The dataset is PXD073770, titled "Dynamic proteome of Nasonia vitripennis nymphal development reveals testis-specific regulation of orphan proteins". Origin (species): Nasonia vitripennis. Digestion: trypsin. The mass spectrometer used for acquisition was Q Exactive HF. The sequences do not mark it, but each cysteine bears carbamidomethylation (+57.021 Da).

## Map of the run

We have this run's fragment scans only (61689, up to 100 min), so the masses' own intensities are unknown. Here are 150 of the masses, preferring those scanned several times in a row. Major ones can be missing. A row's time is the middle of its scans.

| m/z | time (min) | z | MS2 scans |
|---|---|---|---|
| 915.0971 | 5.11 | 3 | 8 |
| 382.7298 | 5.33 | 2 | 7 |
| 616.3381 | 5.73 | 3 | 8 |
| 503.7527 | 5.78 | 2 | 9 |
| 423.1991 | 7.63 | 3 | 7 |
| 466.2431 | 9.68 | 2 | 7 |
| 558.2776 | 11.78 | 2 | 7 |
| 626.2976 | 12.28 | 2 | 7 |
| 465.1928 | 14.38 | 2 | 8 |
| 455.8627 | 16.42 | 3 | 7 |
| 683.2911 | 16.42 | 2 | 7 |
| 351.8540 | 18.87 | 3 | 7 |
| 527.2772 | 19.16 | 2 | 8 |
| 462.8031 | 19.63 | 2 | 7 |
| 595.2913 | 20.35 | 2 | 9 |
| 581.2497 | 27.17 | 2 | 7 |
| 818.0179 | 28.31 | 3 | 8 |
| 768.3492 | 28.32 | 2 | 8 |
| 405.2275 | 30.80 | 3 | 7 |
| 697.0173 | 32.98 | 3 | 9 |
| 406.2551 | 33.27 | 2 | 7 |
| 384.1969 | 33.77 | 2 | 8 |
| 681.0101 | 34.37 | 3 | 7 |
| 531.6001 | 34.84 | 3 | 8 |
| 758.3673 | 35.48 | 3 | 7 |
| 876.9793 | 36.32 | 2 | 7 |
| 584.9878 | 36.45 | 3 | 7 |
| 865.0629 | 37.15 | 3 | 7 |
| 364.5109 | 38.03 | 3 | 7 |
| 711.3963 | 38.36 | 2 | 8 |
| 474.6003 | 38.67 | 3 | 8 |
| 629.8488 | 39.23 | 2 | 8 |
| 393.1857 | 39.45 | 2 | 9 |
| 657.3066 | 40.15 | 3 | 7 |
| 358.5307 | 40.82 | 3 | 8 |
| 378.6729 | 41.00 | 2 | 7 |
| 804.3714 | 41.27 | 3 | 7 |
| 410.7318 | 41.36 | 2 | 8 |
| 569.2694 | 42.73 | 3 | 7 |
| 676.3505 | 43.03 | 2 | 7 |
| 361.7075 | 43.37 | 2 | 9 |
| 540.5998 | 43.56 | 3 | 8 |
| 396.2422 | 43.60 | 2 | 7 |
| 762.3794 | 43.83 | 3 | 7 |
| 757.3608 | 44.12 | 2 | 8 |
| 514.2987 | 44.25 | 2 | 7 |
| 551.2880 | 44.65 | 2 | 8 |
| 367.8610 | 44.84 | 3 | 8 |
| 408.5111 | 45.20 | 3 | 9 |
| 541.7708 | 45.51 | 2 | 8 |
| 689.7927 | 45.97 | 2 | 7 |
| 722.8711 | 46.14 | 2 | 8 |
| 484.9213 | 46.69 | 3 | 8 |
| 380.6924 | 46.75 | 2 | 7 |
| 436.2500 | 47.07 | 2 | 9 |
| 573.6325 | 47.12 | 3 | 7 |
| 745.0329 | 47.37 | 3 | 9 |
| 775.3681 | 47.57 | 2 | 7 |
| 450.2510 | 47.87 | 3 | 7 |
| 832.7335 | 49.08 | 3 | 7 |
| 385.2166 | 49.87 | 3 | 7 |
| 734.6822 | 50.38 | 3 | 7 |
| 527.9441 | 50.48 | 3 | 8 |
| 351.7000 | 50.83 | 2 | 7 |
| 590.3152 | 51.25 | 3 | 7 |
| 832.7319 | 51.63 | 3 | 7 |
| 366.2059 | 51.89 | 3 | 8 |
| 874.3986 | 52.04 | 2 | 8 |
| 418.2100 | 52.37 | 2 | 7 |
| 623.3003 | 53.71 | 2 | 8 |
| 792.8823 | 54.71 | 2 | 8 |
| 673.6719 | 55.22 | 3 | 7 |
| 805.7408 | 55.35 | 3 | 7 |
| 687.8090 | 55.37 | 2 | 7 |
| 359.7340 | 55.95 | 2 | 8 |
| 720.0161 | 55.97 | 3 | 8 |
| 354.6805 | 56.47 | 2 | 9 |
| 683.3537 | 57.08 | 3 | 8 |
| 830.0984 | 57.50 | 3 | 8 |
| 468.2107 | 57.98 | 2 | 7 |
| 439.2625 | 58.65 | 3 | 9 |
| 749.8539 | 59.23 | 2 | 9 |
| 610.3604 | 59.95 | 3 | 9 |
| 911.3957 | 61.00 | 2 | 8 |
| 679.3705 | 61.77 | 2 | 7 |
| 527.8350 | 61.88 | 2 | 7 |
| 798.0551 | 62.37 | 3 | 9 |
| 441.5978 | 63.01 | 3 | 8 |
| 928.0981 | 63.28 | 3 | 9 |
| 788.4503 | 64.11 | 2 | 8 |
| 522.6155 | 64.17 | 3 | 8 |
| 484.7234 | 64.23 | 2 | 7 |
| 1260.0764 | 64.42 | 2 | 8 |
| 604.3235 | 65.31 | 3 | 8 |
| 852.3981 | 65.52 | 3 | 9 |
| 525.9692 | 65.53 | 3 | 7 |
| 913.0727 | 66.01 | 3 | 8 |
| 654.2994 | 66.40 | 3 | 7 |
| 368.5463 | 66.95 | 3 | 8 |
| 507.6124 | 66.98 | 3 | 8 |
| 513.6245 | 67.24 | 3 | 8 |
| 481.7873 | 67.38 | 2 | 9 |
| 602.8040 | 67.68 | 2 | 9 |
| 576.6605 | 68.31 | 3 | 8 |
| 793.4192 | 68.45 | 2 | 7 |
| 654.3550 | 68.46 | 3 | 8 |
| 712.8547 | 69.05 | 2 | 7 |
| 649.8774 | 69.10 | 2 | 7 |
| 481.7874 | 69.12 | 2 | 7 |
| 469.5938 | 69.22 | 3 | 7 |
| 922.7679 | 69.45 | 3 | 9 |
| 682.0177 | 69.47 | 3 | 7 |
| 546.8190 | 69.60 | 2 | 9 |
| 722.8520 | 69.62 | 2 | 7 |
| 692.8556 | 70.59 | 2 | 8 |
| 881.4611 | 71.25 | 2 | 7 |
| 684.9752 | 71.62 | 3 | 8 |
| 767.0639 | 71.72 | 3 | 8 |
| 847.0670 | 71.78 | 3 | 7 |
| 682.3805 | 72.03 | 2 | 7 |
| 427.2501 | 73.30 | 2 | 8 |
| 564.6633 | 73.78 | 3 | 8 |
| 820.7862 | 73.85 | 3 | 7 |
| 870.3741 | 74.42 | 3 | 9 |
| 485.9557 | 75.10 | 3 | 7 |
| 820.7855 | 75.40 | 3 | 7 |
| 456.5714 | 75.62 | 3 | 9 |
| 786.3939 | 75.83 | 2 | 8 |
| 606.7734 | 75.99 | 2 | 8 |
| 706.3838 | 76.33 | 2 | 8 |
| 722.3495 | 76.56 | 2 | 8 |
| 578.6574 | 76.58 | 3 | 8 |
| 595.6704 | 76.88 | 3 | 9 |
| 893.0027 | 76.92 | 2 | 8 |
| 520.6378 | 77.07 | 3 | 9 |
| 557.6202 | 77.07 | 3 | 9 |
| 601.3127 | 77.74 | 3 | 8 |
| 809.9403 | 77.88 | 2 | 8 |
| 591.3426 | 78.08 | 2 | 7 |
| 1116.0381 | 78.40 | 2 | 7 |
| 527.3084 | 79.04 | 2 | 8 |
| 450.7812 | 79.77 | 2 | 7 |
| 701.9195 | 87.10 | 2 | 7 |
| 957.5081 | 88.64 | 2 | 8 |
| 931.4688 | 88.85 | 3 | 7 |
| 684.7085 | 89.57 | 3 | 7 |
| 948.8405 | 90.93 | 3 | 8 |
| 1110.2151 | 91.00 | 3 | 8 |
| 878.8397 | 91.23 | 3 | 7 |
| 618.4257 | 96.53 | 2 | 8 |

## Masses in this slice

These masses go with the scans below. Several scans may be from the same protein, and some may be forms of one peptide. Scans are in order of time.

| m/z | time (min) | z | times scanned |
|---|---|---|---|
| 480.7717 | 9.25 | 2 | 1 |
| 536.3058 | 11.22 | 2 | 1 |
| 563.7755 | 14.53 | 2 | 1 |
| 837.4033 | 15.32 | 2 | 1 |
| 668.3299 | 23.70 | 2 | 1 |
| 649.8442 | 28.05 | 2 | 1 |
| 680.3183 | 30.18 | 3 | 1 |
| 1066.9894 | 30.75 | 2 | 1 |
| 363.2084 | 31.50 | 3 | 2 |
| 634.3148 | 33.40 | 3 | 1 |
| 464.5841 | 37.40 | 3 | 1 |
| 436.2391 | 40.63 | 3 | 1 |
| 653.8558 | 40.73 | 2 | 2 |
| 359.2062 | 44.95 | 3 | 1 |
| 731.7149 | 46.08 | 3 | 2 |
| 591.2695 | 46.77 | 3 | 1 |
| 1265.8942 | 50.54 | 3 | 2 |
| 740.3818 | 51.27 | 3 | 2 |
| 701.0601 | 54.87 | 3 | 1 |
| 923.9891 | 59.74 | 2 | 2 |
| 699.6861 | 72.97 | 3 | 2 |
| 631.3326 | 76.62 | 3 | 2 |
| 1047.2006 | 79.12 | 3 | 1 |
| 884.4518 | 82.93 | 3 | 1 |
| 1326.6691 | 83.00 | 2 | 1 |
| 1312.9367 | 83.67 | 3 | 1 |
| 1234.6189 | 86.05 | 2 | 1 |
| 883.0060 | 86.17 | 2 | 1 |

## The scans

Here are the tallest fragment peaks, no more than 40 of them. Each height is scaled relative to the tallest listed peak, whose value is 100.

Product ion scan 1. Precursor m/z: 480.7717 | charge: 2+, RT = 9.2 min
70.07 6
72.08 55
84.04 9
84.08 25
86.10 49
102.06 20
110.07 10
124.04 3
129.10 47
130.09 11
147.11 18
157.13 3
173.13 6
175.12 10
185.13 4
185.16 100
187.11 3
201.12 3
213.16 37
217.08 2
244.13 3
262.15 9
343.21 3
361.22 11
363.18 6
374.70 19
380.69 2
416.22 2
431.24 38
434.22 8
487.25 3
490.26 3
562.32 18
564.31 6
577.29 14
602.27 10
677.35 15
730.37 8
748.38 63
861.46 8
Top hit: VLADKATDK [99%]
From: Dihydrolipoyl dehydrogenase (A0A7M7G3F1)
Peaks accounted for:
immonium V: 72.08
immonium K-NH3: 84.08
immonium L/I: 86.10
y1-H2O: 129.10
y1-NH3: 130.09
y1: 147.11
LA-CO internal: 157.13
LA internal: 185.13
a2: 185.16
b2: 213.16
TD internal: 217.08
y2-H2O: 244.13
y3: 363.18
y7++: 374.70
y4-H2O: 416.22
y8++: 431.24
y4: 434.22
y5: 562.32
y6: 677.35
y7-H2O: 730.37
y7: 748.38
y8: 861.46

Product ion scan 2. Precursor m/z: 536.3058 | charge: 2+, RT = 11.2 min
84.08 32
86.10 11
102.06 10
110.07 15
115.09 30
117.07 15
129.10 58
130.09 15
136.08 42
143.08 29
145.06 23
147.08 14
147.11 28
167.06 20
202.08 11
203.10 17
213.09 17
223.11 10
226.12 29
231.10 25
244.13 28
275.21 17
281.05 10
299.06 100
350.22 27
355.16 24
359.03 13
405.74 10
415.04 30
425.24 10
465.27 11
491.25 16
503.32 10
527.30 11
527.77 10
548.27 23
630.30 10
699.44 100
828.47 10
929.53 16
Top hit: AATEPVVEKK [99%]
From: Triadin (A0A7M7QSD6)
Peaks accounted for:
immonium K-NH3: 84.08
immonium E: 102.06
a2: 115.09
y1-H2O: 129.10
y1-NH3: 130.09
b2: 143.08
y1: 147.11
TE-CO internal: 203.10
TE-H2O internal: 213.09
b3-H2O: 226.12
TE internal: 231.10
b3: 244.13
y2: 275.21
y6++: 350.22
b4-H2O: 355.16
y7-H2O++: 405.74
EPVV internal: 425.24
y8++: 465.27
y4: 503.32
precursor-H2O++: 527.30
y6: 699.44
y7: 828.47
y8: 929.53

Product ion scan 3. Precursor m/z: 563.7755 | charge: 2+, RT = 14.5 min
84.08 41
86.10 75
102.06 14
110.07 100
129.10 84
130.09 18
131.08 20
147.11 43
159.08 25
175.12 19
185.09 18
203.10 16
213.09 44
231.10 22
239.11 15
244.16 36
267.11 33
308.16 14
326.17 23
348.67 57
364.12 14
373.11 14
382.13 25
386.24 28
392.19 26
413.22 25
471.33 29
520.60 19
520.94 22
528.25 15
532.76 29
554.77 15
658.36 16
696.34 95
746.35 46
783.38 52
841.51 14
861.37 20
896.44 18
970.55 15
Top hit: ETLSPADHTR [99%]
From: Delta-1-pyrroline-5-carboxylate synthase (100120123, A0A7M7J0B5)
Peaks accounted for:
immonium L/I: 86.10
a1: 102.06
immonium H: 110.07
y1: 175.12
SP internal: 185.09
a2: 203.10
b2-H2O: 213.09
b2: 231.10
HT internal: 239.11
b3-H2O: 326.17
y6++: 348.67
y7++: 392.19
y3: 413.22
y4: 528.25
precursor-H2O++: 554.77
y6: 696.34
y7: 783.38
y8: 896.44

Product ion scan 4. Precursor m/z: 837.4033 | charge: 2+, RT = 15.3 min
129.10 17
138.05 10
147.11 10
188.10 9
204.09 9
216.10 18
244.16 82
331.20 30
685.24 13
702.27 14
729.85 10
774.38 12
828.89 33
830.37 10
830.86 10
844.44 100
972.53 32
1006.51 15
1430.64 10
Top hit: NTDADNAKPTSEVSPK [90%]
From: Triadin (A0A7M7QSD6)
Peaks accounted for:
y1-H2O: 129.10
y1: 147.11
a2: 188.10
b2: 216.10
y2: 244.16
y3: 331.20
b7-NH3: 685.24
b7: 702.27
y14++: 729.85
precursor-NH3++: 828.89
b8: 830.37
y8: 844.44
y9: 972.53
b14: 1430.64

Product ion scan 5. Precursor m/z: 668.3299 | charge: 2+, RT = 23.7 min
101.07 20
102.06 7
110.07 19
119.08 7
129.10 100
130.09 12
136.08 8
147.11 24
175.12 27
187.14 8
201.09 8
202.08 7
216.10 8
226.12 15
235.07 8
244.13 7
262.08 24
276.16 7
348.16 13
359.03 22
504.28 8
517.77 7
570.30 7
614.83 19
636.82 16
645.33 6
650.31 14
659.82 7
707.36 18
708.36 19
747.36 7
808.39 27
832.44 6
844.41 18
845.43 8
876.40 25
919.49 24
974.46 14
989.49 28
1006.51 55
Top hit: NSQSSNTLEVTR [99%]
From: Integrator complex subunit 5 (A0A7M7H6A3)
Peaks accounted for:
immonium Q: 101.07
immonium E: 102.06
y1: 175.12
b2: 202.08
y2: 276.16
y4: 504.28
precursor-NH3++: 659.82
y8: 919.49
y9-NH3: 989.49
y9: 1006.51

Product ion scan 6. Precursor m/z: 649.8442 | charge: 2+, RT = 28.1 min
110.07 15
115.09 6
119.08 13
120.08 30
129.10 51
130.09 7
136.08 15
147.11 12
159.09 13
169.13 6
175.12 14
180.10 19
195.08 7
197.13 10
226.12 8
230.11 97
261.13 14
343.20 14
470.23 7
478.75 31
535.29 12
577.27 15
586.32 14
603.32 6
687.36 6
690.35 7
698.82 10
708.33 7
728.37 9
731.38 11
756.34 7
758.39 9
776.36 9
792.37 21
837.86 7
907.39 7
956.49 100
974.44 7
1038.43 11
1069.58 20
Top hit: TQLPQQNLSNR [99%]
From: Uncharacterized protein (100680042, A0A7M7GB64)
Peaks accounted for:
y1: 175.12
PQ internal: 226.12
b2: 230.11
b3: 343.20
y8-NH3++: 470.23
y8++: 478.75
y9++: 535.29
y5: 603.32
y6: 731.38
y8: 956.49
y9: 1069.58

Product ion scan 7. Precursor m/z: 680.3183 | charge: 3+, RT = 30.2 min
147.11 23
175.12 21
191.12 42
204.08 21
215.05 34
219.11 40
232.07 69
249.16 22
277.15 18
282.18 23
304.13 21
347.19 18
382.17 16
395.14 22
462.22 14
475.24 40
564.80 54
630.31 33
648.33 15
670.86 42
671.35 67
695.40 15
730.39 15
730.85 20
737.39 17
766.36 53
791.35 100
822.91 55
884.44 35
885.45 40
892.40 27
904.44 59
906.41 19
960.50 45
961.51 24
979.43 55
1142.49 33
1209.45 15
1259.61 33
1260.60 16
Top hit: ACYLASNPQKEESVDAEK [99%]
From: Uncharacterized protein (A0A7M7QCR8)
Peaks accounted for:
y1: 147.11
a2: 204.08
b2: 232.07
y3: 347.19
b3: 395.14
y4: 462.22
y11++: 630.31
y6: 648.33
y13++: 730.85
y14++: 766.36
y15++: 822.91
y16++: 904.44
y8: 906.41
y11: 1259.61
Probably co-isolated: AFYSTPSCYHK/2 at m/z 680.80, with b2 219.11, b3 382.17, y6 791.35, y7 892.40, y8 979.43, y9 1142.49

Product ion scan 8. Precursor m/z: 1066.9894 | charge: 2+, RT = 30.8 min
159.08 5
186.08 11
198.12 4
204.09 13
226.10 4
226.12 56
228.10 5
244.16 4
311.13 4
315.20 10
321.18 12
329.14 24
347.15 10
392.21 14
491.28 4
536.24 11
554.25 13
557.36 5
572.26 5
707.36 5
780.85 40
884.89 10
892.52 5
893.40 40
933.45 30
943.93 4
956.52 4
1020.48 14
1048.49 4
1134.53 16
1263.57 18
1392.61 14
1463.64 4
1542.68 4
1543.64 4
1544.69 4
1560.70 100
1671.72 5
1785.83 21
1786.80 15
Top hit: SASTPQPAEENSPESEVASSK via the M+1 peak [99%]
From: Uncharacterized protein (100680042, A0A7M7GB64)
Peaks accounted for:
b2: 159.08
PQ-CO internal: 198.12
PQ internal: 226.12
b3-H2O: 228.10
y3: 321.18
b4-H2O: 329.14
b4: 347.15
y4: 392.21
y5: 491.28
b6-H2O: 554.25
b6: 572.26
y7: 707.36
y15++: 780.85
y17-NH3++: 884.89
y17++: 893.40
y9: 933.45
y18++: 943.93
y10: 1020.48
y11: 1134.53
y12: 1263.57
y13: 1392.61
y14: 1463.64
y15-H2O: 1542.68
y15: 1560.70
y16-NH3: 1671.72
y17: 1785.83

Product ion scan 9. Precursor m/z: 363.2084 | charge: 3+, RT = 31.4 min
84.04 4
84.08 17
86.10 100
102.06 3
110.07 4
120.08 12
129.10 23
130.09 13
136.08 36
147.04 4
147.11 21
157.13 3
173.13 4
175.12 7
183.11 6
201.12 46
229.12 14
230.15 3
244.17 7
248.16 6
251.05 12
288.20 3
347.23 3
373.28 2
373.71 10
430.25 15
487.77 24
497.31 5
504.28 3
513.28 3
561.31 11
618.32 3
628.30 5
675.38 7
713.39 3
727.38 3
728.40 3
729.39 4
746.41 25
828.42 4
Top hit: IDIAGRDVTK [99%]
From: Uncharacterized protein (A0A7M7QCR8)
Peaks accounted for:
immonium K-NH3: 84.08
immonium L/I: 86.10
y1-H2O: 129.10
y1-NH3: 130.09
y1: 147.11
a2: 201.12
b2: 229.12
y2-H2O: 230.15
y2: 248.16
y3: 347.23
y7++: 373.71
y8++: 430.25
y9++: 487.77
y6: 675.38
y7-H2O: 728.40
y7-NH3: 729.39
y7: 746.41

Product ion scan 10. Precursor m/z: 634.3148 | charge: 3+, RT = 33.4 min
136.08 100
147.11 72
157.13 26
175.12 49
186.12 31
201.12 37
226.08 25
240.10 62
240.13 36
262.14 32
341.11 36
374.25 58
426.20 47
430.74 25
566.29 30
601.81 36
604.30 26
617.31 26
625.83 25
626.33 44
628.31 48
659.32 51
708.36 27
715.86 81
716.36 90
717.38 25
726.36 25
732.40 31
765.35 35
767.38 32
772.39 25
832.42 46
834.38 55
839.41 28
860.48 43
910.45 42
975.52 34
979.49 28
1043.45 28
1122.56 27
Top hit: QNDILDANGKDLDDARK [99%]
From: Delta-1-pyrroline-5-carboxylate synthase (100120123, A0A7M7J0B5)
Peaks accounted for:
y1: 147.11
b2-NH3: 226.08
b3-NH3: 341.11
y3: 374.25
y10++: 566.29
y11++: 601.81
y5: 604.30
precursor-H2O+++: 628.31
y12++: 659.32
y13++: 715.86
y13++ M+1: 716.36
y6: 717.38
y7: 832.42

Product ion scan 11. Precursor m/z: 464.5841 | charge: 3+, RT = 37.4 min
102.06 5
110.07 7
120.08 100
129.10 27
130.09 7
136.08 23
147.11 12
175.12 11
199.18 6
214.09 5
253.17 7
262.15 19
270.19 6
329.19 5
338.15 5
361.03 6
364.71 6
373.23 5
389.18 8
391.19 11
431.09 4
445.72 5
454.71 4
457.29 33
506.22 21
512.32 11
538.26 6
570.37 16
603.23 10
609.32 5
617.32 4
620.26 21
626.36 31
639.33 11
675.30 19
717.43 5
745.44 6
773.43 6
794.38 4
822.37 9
Top hit: CRFPNFIGRPK [90%]
From: Uncharacterized protein (A0A7M7QCR8)
Peaks accounted for:
immonium F: 120.08
y1-H2O: 129.10
y1-NH3: 130.09
y1: 147.11
b5++: 338.15
y4: 457.29
y5: 570.37
b5: 675.30
y6: 717.43
a6: 794.38
b6: 822.37
Probably co-isolated: LRLENFNDESR/3 at m/z 464.90, with y1 175.12, y2 262.15, b2 270.19, y3 391.19, y4 506.22, b4 512.32, y5 620.26, b5 626.36, b6 773.43

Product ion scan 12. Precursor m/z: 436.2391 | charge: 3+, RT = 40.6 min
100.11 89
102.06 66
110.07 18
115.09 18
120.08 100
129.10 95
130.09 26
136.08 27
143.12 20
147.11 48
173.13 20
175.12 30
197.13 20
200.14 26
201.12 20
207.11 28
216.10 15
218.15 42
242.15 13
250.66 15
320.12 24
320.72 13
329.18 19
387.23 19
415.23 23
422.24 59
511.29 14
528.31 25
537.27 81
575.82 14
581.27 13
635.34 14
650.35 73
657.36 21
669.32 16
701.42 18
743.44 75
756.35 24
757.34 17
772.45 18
Top hit: AKTNLEIDGFAK [99%]
From: Dihydrolipoyl dehydrogenase (A0A7M7G3F1)
Peaks accounted for:
immonium E: 102.06
immonium F: 120.08
y1-H2O: 129.10
y1-NH3: 130.09
y1: 147.11
b2: 200.14
y2-NH3: 201.12
TN internal: 216.10
y2: 218.15
DGF internal: 320.12
b6++: 329.18
b4: 415.23
y4: 422.24
b5-NH3: 511.29
b5: 528.31
y5: 537.27
y6: 650.35
b6: 657.36

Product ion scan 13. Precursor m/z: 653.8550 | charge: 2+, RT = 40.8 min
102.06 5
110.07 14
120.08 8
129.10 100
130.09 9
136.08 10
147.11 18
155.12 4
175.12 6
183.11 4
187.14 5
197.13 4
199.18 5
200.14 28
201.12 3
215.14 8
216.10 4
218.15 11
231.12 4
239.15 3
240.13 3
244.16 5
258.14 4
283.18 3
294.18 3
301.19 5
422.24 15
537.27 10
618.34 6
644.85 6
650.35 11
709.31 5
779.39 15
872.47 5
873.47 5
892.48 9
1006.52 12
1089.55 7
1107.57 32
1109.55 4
Same neutral mass as scan 12, in a different charge state and at about the same time. The peaks in common include scan 12's b2, y1, y2, y4, y5 and y6.
Top hit: AKTNLEIDGFAK [99%]
From: Dihydrolipoyl dehydrogenase (A0A7M7G3F1)
Peaks accounted for:
immonium E: 102.06
immonium F: 120.08
y1-H2O: 129.10
y1-NH3: 130.09
y1: 147.11
b2-NH3: 183.11
b2: 200.14
y2-NH3: 201.12
TN internal: 216.10
y2: 218.15
b3-H2O: 283.18
b3: 301.19
y4: 422.24
y5: 537.27
y11++: 618.34
precursor-H2O++: 644.85
y6: 650.35
y7: 779.39
y8: 892.48
y9: 1006.52
b10: 1089.55
y10: 1107.57

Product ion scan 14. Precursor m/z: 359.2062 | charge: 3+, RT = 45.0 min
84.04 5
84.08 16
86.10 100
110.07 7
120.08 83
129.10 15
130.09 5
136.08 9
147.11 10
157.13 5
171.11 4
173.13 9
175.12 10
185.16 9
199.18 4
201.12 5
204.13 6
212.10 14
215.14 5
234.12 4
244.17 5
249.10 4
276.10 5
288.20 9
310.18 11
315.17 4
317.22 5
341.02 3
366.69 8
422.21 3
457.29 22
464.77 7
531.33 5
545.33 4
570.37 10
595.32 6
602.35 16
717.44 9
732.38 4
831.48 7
Compared with scan 11, the neutral mass is about 316.13 Da lighter. Shared peaks include that scan's y1, y4, y5 and y6.
Top hit: FPNFIGRPK [99%]
From: Uncharacterized protein (A0A7M7QCR8)
Peaks accounted for:
immonium K-NH3: 84.08
immonium L/I: 86.10
immonium F: 120.08
y1-H2O: 129.10
y1-NH3: 130.09
y1: 147.11
IG internal: 171.11
PN internal: 212.10
y2: 244.17
y8+++: 310.18
y4: 457.29
y8++: 464.77
y5: 570.37
y6: 717.44
y7: 831.48

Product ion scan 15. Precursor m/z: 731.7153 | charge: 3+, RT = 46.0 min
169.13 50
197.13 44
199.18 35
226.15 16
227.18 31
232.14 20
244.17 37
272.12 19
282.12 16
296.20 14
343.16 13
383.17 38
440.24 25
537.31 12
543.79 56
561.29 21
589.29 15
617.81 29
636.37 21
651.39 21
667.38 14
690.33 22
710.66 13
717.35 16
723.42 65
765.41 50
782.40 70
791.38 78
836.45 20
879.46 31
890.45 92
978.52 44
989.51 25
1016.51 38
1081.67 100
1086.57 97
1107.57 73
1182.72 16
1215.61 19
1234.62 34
Top hit: AAEAPKVDPVEPVVTETSEPK [99%]
From: Triadin (A0A7M7QSD6)
Peaks accounted for:
PV-CO internal: 169.13
PV internal: 197.13
y2-H2O: 226.15
y2: 244.17
b3: 272.12
PVV internal: 296.20
b4: 343.16
b9++: 440.24
PKVDP internal: 537.31
y10++: 543.79
y5: 561.29
PKVDPV internal: 636.37
b7: 667.38
y6: 690.33
b8: 782.40
y7: 791.38
b9: 879.46
y8: 890.45
b10: 978.52
y9: 989.51
y10: 1086.57
b11: 1107.57
y11: 1215.61

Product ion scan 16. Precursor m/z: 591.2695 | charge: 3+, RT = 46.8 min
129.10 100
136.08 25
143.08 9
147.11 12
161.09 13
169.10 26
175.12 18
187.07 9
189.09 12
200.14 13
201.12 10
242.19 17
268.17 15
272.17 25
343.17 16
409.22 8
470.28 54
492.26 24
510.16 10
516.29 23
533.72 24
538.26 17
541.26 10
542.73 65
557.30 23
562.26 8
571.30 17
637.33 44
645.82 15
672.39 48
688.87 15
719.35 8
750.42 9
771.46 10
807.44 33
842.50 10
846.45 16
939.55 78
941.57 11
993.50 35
Top hit: no reliable match

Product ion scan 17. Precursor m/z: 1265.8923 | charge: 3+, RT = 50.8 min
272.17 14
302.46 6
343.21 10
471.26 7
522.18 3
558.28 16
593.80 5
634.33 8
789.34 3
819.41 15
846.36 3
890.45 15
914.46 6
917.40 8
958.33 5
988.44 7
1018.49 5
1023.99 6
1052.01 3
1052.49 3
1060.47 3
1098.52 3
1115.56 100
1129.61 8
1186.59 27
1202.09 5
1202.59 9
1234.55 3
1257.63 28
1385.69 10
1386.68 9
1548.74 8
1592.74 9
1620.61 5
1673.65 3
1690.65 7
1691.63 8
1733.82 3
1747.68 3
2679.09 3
Top hit: no peptide assigned
Seems to contain ions of: YGGDEYSGEGQGQYQAGPQSGQYQAAPQAGQYQAPR/3 at m/z 1264.89, with y2 272.17, y3 343.21, y4 471.26, b5 522.18, y7 819.41, y8 890.45, y10 1115.56, y11 1186.59, y12 1257.63, y13 1385.69, b17 1747.68

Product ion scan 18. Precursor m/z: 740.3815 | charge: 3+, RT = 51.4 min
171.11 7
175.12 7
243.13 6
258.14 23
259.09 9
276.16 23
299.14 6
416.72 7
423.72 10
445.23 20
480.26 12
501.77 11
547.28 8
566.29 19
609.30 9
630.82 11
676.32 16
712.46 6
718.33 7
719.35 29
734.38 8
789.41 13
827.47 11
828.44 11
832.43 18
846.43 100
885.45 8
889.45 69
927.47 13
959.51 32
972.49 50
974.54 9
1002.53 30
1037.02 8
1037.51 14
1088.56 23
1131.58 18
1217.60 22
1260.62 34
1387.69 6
Top hit: RPYTSNLGLEEIGIERDEK [99%]
From: Dihydrolipoyl dehydrogenase (A0A7M7G3F1)
Peaks accounted for:
LG internal: 171.11
LE internal: 243.13
y2-H2O: 258.14
EE internal: 259.09
y2: 276.16
b7++: 416.72
y7++: 423.72
b8++: 445.23
y8++: 480.26
b9++: 501.77
y4: 547.28
b10++: 566.29
y10++: 609.30
b11++: 630.82
y5: 676.32
b6: 719.35
precursor-H2O+++: 734.38
y6: 789.41
b7: 832.43
y7: 846.43
b8: 889.45
y8: 959.51
b17++: 972.49
a9: 974.54
b9: 1002.53
b18++: 1037.02
y9: 1088.56
b10: 1131.58
y10: 1217.60
b11: 1260.62

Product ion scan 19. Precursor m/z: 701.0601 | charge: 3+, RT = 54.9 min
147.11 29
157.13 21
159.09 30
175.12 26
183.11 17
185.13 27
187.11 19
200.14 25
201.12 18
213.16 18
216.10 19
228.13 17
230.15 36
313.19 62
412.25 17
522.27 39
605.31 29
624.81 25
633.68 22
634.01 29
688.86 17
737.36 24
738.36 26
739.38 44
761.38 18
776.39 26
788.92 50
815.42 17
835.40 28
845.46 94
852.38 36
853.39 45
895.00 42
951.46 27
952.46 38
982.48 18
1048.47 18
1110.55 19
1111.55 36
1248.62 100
Top hit: LAQVLVTKPDFLNEETRK [99%]
From: Delta-1-pyrroline-5-carboxylate synthase (100120123, A0A7M7J0B5)
Peaks accounted for:
y1: 147.11
a2: 157.13
VT-H2O internal: 183.11
b2: 185.13
QV-CO internal: 200.14
VT internal: 201.12
VL internal: 213.16
QV internal: 228.13
TK internal: 230.15
b3: 313.19
b4: 412.25
y10++: 624.81
y11++: 688.86
y12++: 739.38
y6: 776.39
y13++: 788.92
y14++: 845.46
y15++: 895.00
y10: 1248.62

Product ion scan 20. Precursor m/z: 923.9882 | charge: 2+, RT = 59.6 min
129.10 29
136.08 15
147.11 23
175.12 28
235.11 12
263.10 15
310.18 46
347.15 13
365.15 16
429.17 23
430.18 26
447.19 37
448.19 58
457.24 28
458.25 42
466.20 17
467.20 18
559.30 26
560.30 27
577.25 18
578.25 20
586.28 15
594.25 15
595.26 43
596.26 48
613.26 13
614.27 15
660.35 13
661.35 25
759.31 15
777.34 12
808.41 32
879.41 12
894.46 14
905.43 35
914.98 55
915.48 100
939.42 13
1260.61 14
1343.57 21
Top hit: RPYTSNLGLEEIGIER [60%]; anything else [40%]
From: Dihydrolipoyl dehydrogenase (A0A7M7G3F1), if the peptide is right
Peaks accounted for:
immonium Y: 136.08
y1: 175.12
y4-NH3: 457.24
precursor-H2O++: 914.98
precursor-NH3++: 915.48
b11: 1260.61

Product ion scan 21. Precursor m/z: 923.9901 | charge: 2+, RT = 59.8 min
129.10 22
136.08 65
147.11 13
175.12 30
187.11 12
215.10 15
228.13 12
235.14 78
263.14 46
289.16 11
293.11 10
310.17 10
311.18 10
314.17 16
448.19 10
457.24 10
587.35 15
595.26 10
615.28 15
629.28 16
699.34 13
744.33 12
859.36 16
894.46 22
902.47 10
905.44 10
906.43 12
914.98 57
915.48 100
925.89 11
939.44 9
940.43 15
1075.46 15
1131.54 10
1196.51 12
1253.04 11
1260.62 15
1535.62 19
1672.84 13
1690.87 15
Top hit: RPYTSNLGLEEIGIER [60%]; anything else [40%]
From: Dihydrolipoyl dehydrogenase (A0A7M7G3F1), if the peptide is right
Peaks accounted for:
immonium Y: 136.08
y1: 175.12
y4-NH3: 457.24
y5: 587.35
precursor-H2O++: 914.98
precursor-NH3++: 915.48
b11: 1260.62
b15: 1672.84
y15: 1690.87

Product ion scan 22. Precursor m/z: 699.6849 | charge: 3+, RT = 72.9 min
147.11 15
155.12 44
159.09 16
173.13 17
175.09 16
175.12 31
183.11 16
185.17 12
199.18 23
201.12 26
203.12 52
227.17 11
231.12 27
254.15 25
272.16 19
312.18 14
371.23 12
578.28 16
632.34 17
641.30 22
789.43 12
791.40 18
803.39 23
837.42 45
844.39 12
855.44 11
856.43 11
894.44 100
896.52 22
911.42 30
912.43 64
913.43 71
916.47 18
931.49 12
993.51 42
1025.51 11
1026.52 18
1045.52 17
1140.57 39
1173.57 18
Top hit: VMAGALEGDIFVGPVAEEHR [90%]
From: Uncharacterized protein (A0A7M7QCR8)
Peaks accounted for:
y1: 175.12
a2: 203.12
b2: 231.12
VGP internal: 254.15
y2: 312.18
y5: 641.30
y7: 837.42
b9: 844.39
y8: 894.44
y9: 993.51
y10: 1140.57

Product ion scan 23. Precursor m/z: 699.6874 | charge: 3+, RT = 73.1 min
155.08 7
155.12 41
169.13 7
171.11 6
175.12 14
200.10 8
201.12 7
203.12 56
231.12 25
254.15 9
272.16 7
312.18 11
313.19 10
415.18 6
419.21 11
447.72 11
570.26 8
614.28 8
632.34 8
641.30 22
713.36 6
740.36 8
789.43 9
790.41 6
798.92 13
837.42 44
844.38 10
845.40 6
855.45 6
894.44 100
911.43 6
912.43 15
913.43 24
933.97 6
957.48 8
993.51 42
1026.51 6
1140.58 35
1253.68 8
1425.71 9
Same precursor as scan 22 and at about the same time. The peaks in common include that scan's b9, y1, y2, y5, y7, y8, y9 and y10.
Top hit: VMAGALEGDIFVGPVAEEHR [99%]
From: Uncharacterized protein (A0A7M7QCR8)
Peaks accounted for:
GP internal: 155.08
VA internal: 171.11
y1: 175.12
AGA internal: 200.10
a2: 203.12
b2: 231.12
VGP internal: 254.15
y2: 312.18
AGAL internal: 313.19
y7++: 419.21
y8++: 447.72
y4: 570.26
y5: 641.30
y13++: 713.36
y6: 740.36
y7: 837.42
b9: 844.38
y8: 894.44
y18++: 933.97
b10: 957.48
y9: 993.51
y10: 1140.58
y13: 1425.71

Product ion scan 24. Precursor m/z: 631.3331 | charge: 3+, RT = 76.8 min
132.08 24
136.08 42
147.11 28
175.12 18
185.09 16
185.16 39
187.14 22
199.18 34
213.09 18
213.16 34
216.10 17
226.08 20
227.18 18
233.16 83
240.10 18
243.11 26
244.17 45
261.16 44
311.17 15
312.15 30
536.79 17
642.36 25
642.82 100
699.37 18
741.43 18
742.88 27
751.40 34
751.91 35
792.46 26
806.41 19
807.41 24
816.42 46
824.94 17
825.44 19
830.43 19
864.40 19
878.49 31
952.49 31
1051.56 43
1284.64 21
Top hit: FLFSLPDGHHVEIGPAR [99%]
From: Uncharacterized protein (A0A7M7QCR8)
Peaks accounted for:
y1: 175.12
PD-CO internal: 185.09
PD internal: 213.09
a2: 233.16
b2: 261.16
y10++: 536.79
y6: 642.36
y12++: 642.82
y13++: 699.37
y7: 741.43
y14++: 742.88
y15-H2O++: 807.41
y15++: 816.42
y8: 878.49
y12: 1284.64

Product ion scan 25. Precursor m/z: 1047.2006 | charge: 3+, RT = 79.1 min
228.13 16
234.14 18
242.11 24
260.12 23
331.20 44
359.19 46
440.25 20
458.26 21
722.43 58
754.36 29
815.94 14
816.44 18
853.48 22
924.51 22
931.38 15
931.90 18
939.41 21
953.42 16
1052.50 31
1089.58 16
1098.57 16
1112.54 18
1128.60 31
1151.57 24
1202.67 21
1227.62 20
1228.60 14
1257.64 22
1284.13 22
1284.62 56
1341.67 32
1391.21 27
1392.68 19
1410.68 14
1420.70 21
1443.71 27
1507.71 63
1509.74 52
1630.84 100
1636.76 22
Top hit: TTGVVLDSGDGVTHAVPIYEGFAMPHSIIR [90%]
From: Uncharacterized protein (A0A7M7QCR8)
Peaks accounted for:
b3-H2O: 242.11
b3: 260.12
a4: 331.20
b4: 359.19
b5-H2O: 440.25
b5: 458.26
y6: 722.43
y7: 853.48
y8: 924.51
y10: 1128.60
y23++: 1227.62
y11: 1257.64
y25++: 1341.67
y26++: 1391.21
b15-H2O: 1392.68
b15: 1410.68
y12: 1420.70
b16: 1509.74
y14: 1630.84

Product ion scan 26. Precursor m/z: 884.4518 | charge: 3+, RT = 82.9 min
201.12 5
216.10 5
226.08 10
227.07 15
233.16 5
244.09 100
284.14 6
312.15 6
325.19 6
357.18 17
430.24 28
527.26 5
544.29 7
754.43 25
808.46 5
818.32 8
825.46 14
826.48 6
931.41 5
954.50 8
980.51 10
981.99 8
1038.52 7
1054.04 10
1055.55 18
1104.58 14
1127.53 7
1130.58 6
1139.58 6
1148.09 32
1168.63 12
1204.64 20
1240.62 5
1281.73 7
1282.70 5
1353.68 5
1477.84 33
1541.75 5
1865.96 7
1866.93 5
Top hit: DQLSTFSEEHPVLLTEAPLNPWK [99%]
From: Uncharacterized protein (A0A7M7QCR8)
Peaks accounted for:
LS internal: 201.12
a2: 216.10
b2-H2O: 226.08
b2-NH3: 227.07
b2: 244.09
PLN internal: 325.19
b3: 357.18
y3: 430.24
y4-NH3: 527.26
y4: 544.29
y6: 754.43
y7: 825.46
y8: 954.50
y17++: 980.51
y9-NH3: 1038.52
y18++: 1054.04
y9: 1055.55
y19++: 1104.58
y20-NH3++: 1139.58
y20++: 1148.09
y10: 1168.63
y21++: 1204.64
y11: 1281.73
y13: 1477.84

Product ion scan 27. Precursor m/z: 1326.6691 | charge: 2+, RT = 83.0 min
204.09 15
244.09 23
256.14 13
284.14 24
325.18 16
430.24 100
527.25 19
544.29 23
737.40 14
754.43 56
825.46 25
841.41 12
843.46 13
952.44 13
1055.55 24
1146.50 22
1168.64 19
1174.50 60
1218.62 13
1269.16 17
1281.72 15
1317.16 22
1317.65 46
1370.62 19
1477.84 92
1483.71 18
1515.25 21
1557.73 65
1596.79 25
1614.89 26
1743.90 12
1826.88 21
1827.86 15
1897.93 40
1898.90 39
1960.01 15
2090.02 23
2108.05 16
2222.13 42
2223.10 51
Top hit: DQLSTFSEEHPVLLTEAPLNPWK via the M+1 peak [99%]
From: Uncharacterized protein (A0A7M7QCR8)
Peaks accounted for:
b2: 244.09
PW-CO internal: 256.14
PW internal: 284.14
PLN internal: 325.18
y3: 430.24
y4: 544.29
y6-NH3: 737.40
y6: 754.43
y7: 825.46
y9: 1055.55
a10: 1146.50
y10: 1168.64
b10: 1174.50
y11: 1281.72
precursor-H2O++: 1317.16
precursor-NH3++: 1317.65
b12: 1370.62
y13: 1477.84
b13: 1483.71
b14: 1596.79
y14: 1614.89
b16: 1826.88
b17: 1897.93
y17: 1960.01
b19-H2O: 2090.02
b19: 2108.05

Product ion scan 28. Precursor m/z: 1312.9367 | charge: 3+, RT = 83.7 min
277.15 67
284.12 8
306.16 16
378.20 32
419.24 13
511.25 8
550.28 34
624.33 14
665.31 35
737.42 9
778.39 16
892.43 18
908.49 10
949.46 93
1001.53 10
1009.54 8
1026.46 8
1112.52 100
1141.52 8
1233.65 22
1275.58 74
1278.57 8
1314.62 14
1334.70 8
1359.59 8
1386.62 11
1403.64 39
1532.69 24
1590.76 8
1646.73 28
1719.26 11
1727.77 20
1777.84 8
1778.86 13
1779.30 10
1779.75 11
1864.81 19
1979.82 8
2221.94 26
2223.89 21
Top hit: not identified

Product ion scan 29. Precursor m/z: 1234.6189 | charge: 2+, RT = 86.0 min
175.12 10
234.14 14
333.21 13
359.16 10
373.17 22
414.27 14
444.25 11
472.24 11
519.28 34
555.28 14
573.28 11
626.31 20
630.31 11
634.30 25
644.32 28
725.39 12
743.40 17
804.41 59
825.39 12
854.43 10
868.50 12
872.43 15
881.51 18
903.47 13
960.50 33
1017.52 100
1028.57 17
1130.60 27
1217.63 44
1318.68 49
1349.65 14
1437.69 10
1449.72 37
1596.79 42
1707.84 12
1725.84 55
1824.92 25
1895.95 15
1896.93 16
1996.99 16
Top hit: LGSDVTAVEFMTSIGGVGIDGEVSK [99%]
From: Dihydrolipoyl dehydrogenase (A0A7M7G3F1)
Peaks accounted for:
y2: 234.14
y3: 333.21
GSDV internal: 359.16
b4: 373.17
y4-H2O: 444.25
b5: 472.24
y5: 519.28
b6-H2O: 555.28
b6: 573.28
b7-H2O: 626.31
y6: 634.30
b7: 644.32
b8-H2O: 725.39
b8: 743.40
y8: 804.41
b9-H2O: 854.43
b9: 872.43
y9: 903.47
y10: 960.50
y11: 1017.52
y12: 1130.60
y13: 1217.63
y14: 1318.68
y15: 1449.72
y16: 1596.79
y17-H2O: 1707.84
y17: 1725.84
y18: 1824.92
y19: 1895.95
y20: 1996.99

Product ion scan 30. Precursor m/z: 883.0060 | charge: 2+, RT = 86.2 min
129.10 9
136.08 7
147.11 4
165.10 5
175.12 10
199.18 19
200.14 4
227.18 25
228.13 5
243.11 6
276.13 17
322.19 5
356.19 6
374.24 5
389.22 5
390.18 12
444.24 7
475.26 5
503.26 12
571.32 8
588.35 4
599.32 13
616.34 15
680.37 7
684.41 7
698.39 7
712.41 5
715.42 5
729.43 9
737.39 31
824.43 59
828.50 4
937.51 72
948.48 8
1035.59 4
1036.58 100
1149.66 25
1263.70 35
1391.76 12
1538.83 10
Top hit: ILFQNIVLSGGSTLFR [99%]
From: Uncharacterized protein (A0A7M7QCR8)
Peaks accounted for:
y1: 175.12
a2: 199.18
NI-CO internal: 200.14
b2: 227.18
NI internal: 228.13
QN internal: 243.11
FQ internal: 276.13
y2: 322.19
QNI internal: 356.19
b3: 374.24
LFQ internal: 389.22
FQN internal: 390.18
LFQN internal: 503.26
a5: 588.35
b5-NH3: 599.32
b5: 616.34
y6: 680.37
b6-NH3: 712.41
b6: 729.43
y7: 737.39
y8: 824.43
b7: 828.50
y9: 937.51
y10: 1036.58
y11: 1149.66
y12: 1263.70
y13: 1391.76
y14: 1538.83

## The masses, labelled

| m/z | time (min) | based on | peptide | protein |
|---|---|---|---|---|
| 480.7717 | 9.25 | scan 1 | VLADKATDK | Dihydrolipoyl dehydrogenase (A0A7M7G3F1) |
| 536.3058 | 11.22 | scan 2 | AATEPVVEKK | Triadin (A0A7M7QSD6) |
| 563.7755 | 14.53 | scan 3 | ETLSPADHTR | Delta-1-pyrroline-5-carboxylate synthase (A0A7M7J0B5) |
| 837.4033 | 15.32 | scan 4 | NTDADNAKPTSEVSPK | Triadin (A0A7M7QSD6) |
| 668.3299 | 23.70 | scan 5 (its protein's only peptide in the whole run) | NSQSSNTLEVTR | Integrator complex subunit 5 (A0A7M7H6A3) (rests on one peptide) |
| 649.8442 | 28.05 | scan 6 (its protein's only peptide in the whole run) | TQLPQQNLSNR | Uncharacterized protein (A0A7M7GB64) (rests on one peptide) |
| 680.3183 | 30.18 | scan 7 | ACYLASNPQKEESVDAEK | Uncharacterized protein (A0A7M7QCR8) |
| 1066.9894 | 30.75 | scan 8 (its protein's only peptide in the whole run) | SASTPQPAEENSPESEVASSK via the M+1 peak | Uncharacterized protein (A0A7M7GB64) (rests on one peptide) |
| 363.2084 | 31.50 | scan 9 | IDIAGRDVTK | Uncharacterized protein (A0A7M7QCR8) |
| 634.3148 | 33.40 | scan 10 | QNDILDANGKDLDDARK | Delta-1-pyrroline-5-carboxylate synthase (A0A7M7J0B5) |
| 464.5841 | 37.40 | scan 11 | CRFPNFIGRPK | Uncharacterized protein (A0A7M7QCR8) |
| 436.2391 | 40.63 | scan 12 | AKTNLEIDGFAK | Dihydrolipoyl dehydrogenase (A0A7M7G3F1) |
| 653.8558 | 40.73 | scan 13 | AKTNLEIDGFAK | Dihydrolipoyl dehydrogenase (A0A7M7G3F1) |
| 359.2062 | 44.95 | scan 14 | FPNFIGRPK | Uncharacterized protein (A0A7M7QCR8) |
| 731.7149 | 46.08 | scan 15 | AAEAPKVDPVEPVVTETSEPK | Triadin (A0A7M7QSD6) |
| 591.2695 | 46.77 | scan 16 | unassigned | - |
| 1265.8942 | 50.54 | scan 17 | unassigned | - |
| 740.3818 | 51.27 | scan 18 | RPYTSNLGLEEIGIERDEK | Dihydrolipoyl dehydrogenase (A0A7M7G3F1) |
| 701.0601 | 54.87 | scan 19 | LAQVLVTKPDFLNEETRK | Delta-1-pyrroline-5-carboxylate synthase (A0A7M7J0B5) |
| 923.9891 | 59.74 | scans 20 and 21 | RPYTSNLGLEEIGIER (uncertain) | Dihydrolipoyl dehydrogenase (A0A7M7G3F1), if the peptide is right |
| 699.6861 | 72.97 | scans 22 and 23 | VMAGALEGDIFVGPVAEEHR | Uncharacterized protein (A0A7M7QCR8) |
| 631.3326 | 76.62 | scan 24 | FLFSLPDGHHVEIGPAR | Uncharacterized protein (A0A7M7QCR8) |
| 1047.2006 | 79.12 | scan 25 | TTGVVLDSGDGVTHAVPIYEGFAMPHSIIR | Uncharacterized protein (A0A7M7QCR8) |
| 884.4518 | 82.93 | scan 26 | DQLSTFSEEHPVLLTEAPLNPWK | Uncharacterized protein (A0A7M7QCR8) |
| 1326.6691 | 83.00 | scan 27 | DQLSTFSEEHPVLLTEAPLNPWK via the M+1 peak | Uncharacterized protein (A0A7M7QCR8) |
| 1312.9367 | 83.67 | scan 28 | unassigned | - |
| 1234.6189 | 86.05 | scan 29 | LGSDVTAVEFMTSIGGVGIDGEVSK | Dihydrolipoyl dehydrogenase (A0A7M7G3F1) |
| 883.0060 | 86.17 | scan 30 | ILFQNIVLSGGSTLFR | Uncharacterized protein (A0A7M7QCR8) |

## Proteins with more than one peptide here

- Scans 1, 12, 13, 18 and 29: 4 peptides of Dihydrolipoyl dehydrogenase (A0A7M7G3F1). These scans cover residues 234-258, 315-333 and 428-448 of its 508 residues. Scans 20 and 21 may belong here too.
- Scans 2, 4 and 15: 3 peptides of Triadin (A0A7M7QSD6). These scans cover residues 265-280 and 285-315 of its 344 residues.
- Scans 3, 10 and 19: 3 peptides of Delta-1-pyrroline-5-carboxylate synthase (100120123, A0A7M7J0B5). These scans cover residues 133-142, 177-194 and 392-408 of its 786 residues.
- Scans 6 and 8: 2 peptides of Uncharacterized protein (100680042, A0A7M7GB64). These scans cover residues 670-690 and 804-814 of its 1092 residues.
- Scans 7, 9, 11, 14, 22, 23, 24, 25, 26, 27 and 30: 9 peptides of Uncharacterized protein (A0A7M7QCR8). These scans cover residues 45-55, 59-78, 109-131, 165-204, 233-267 and 305-320 of its 388 residues.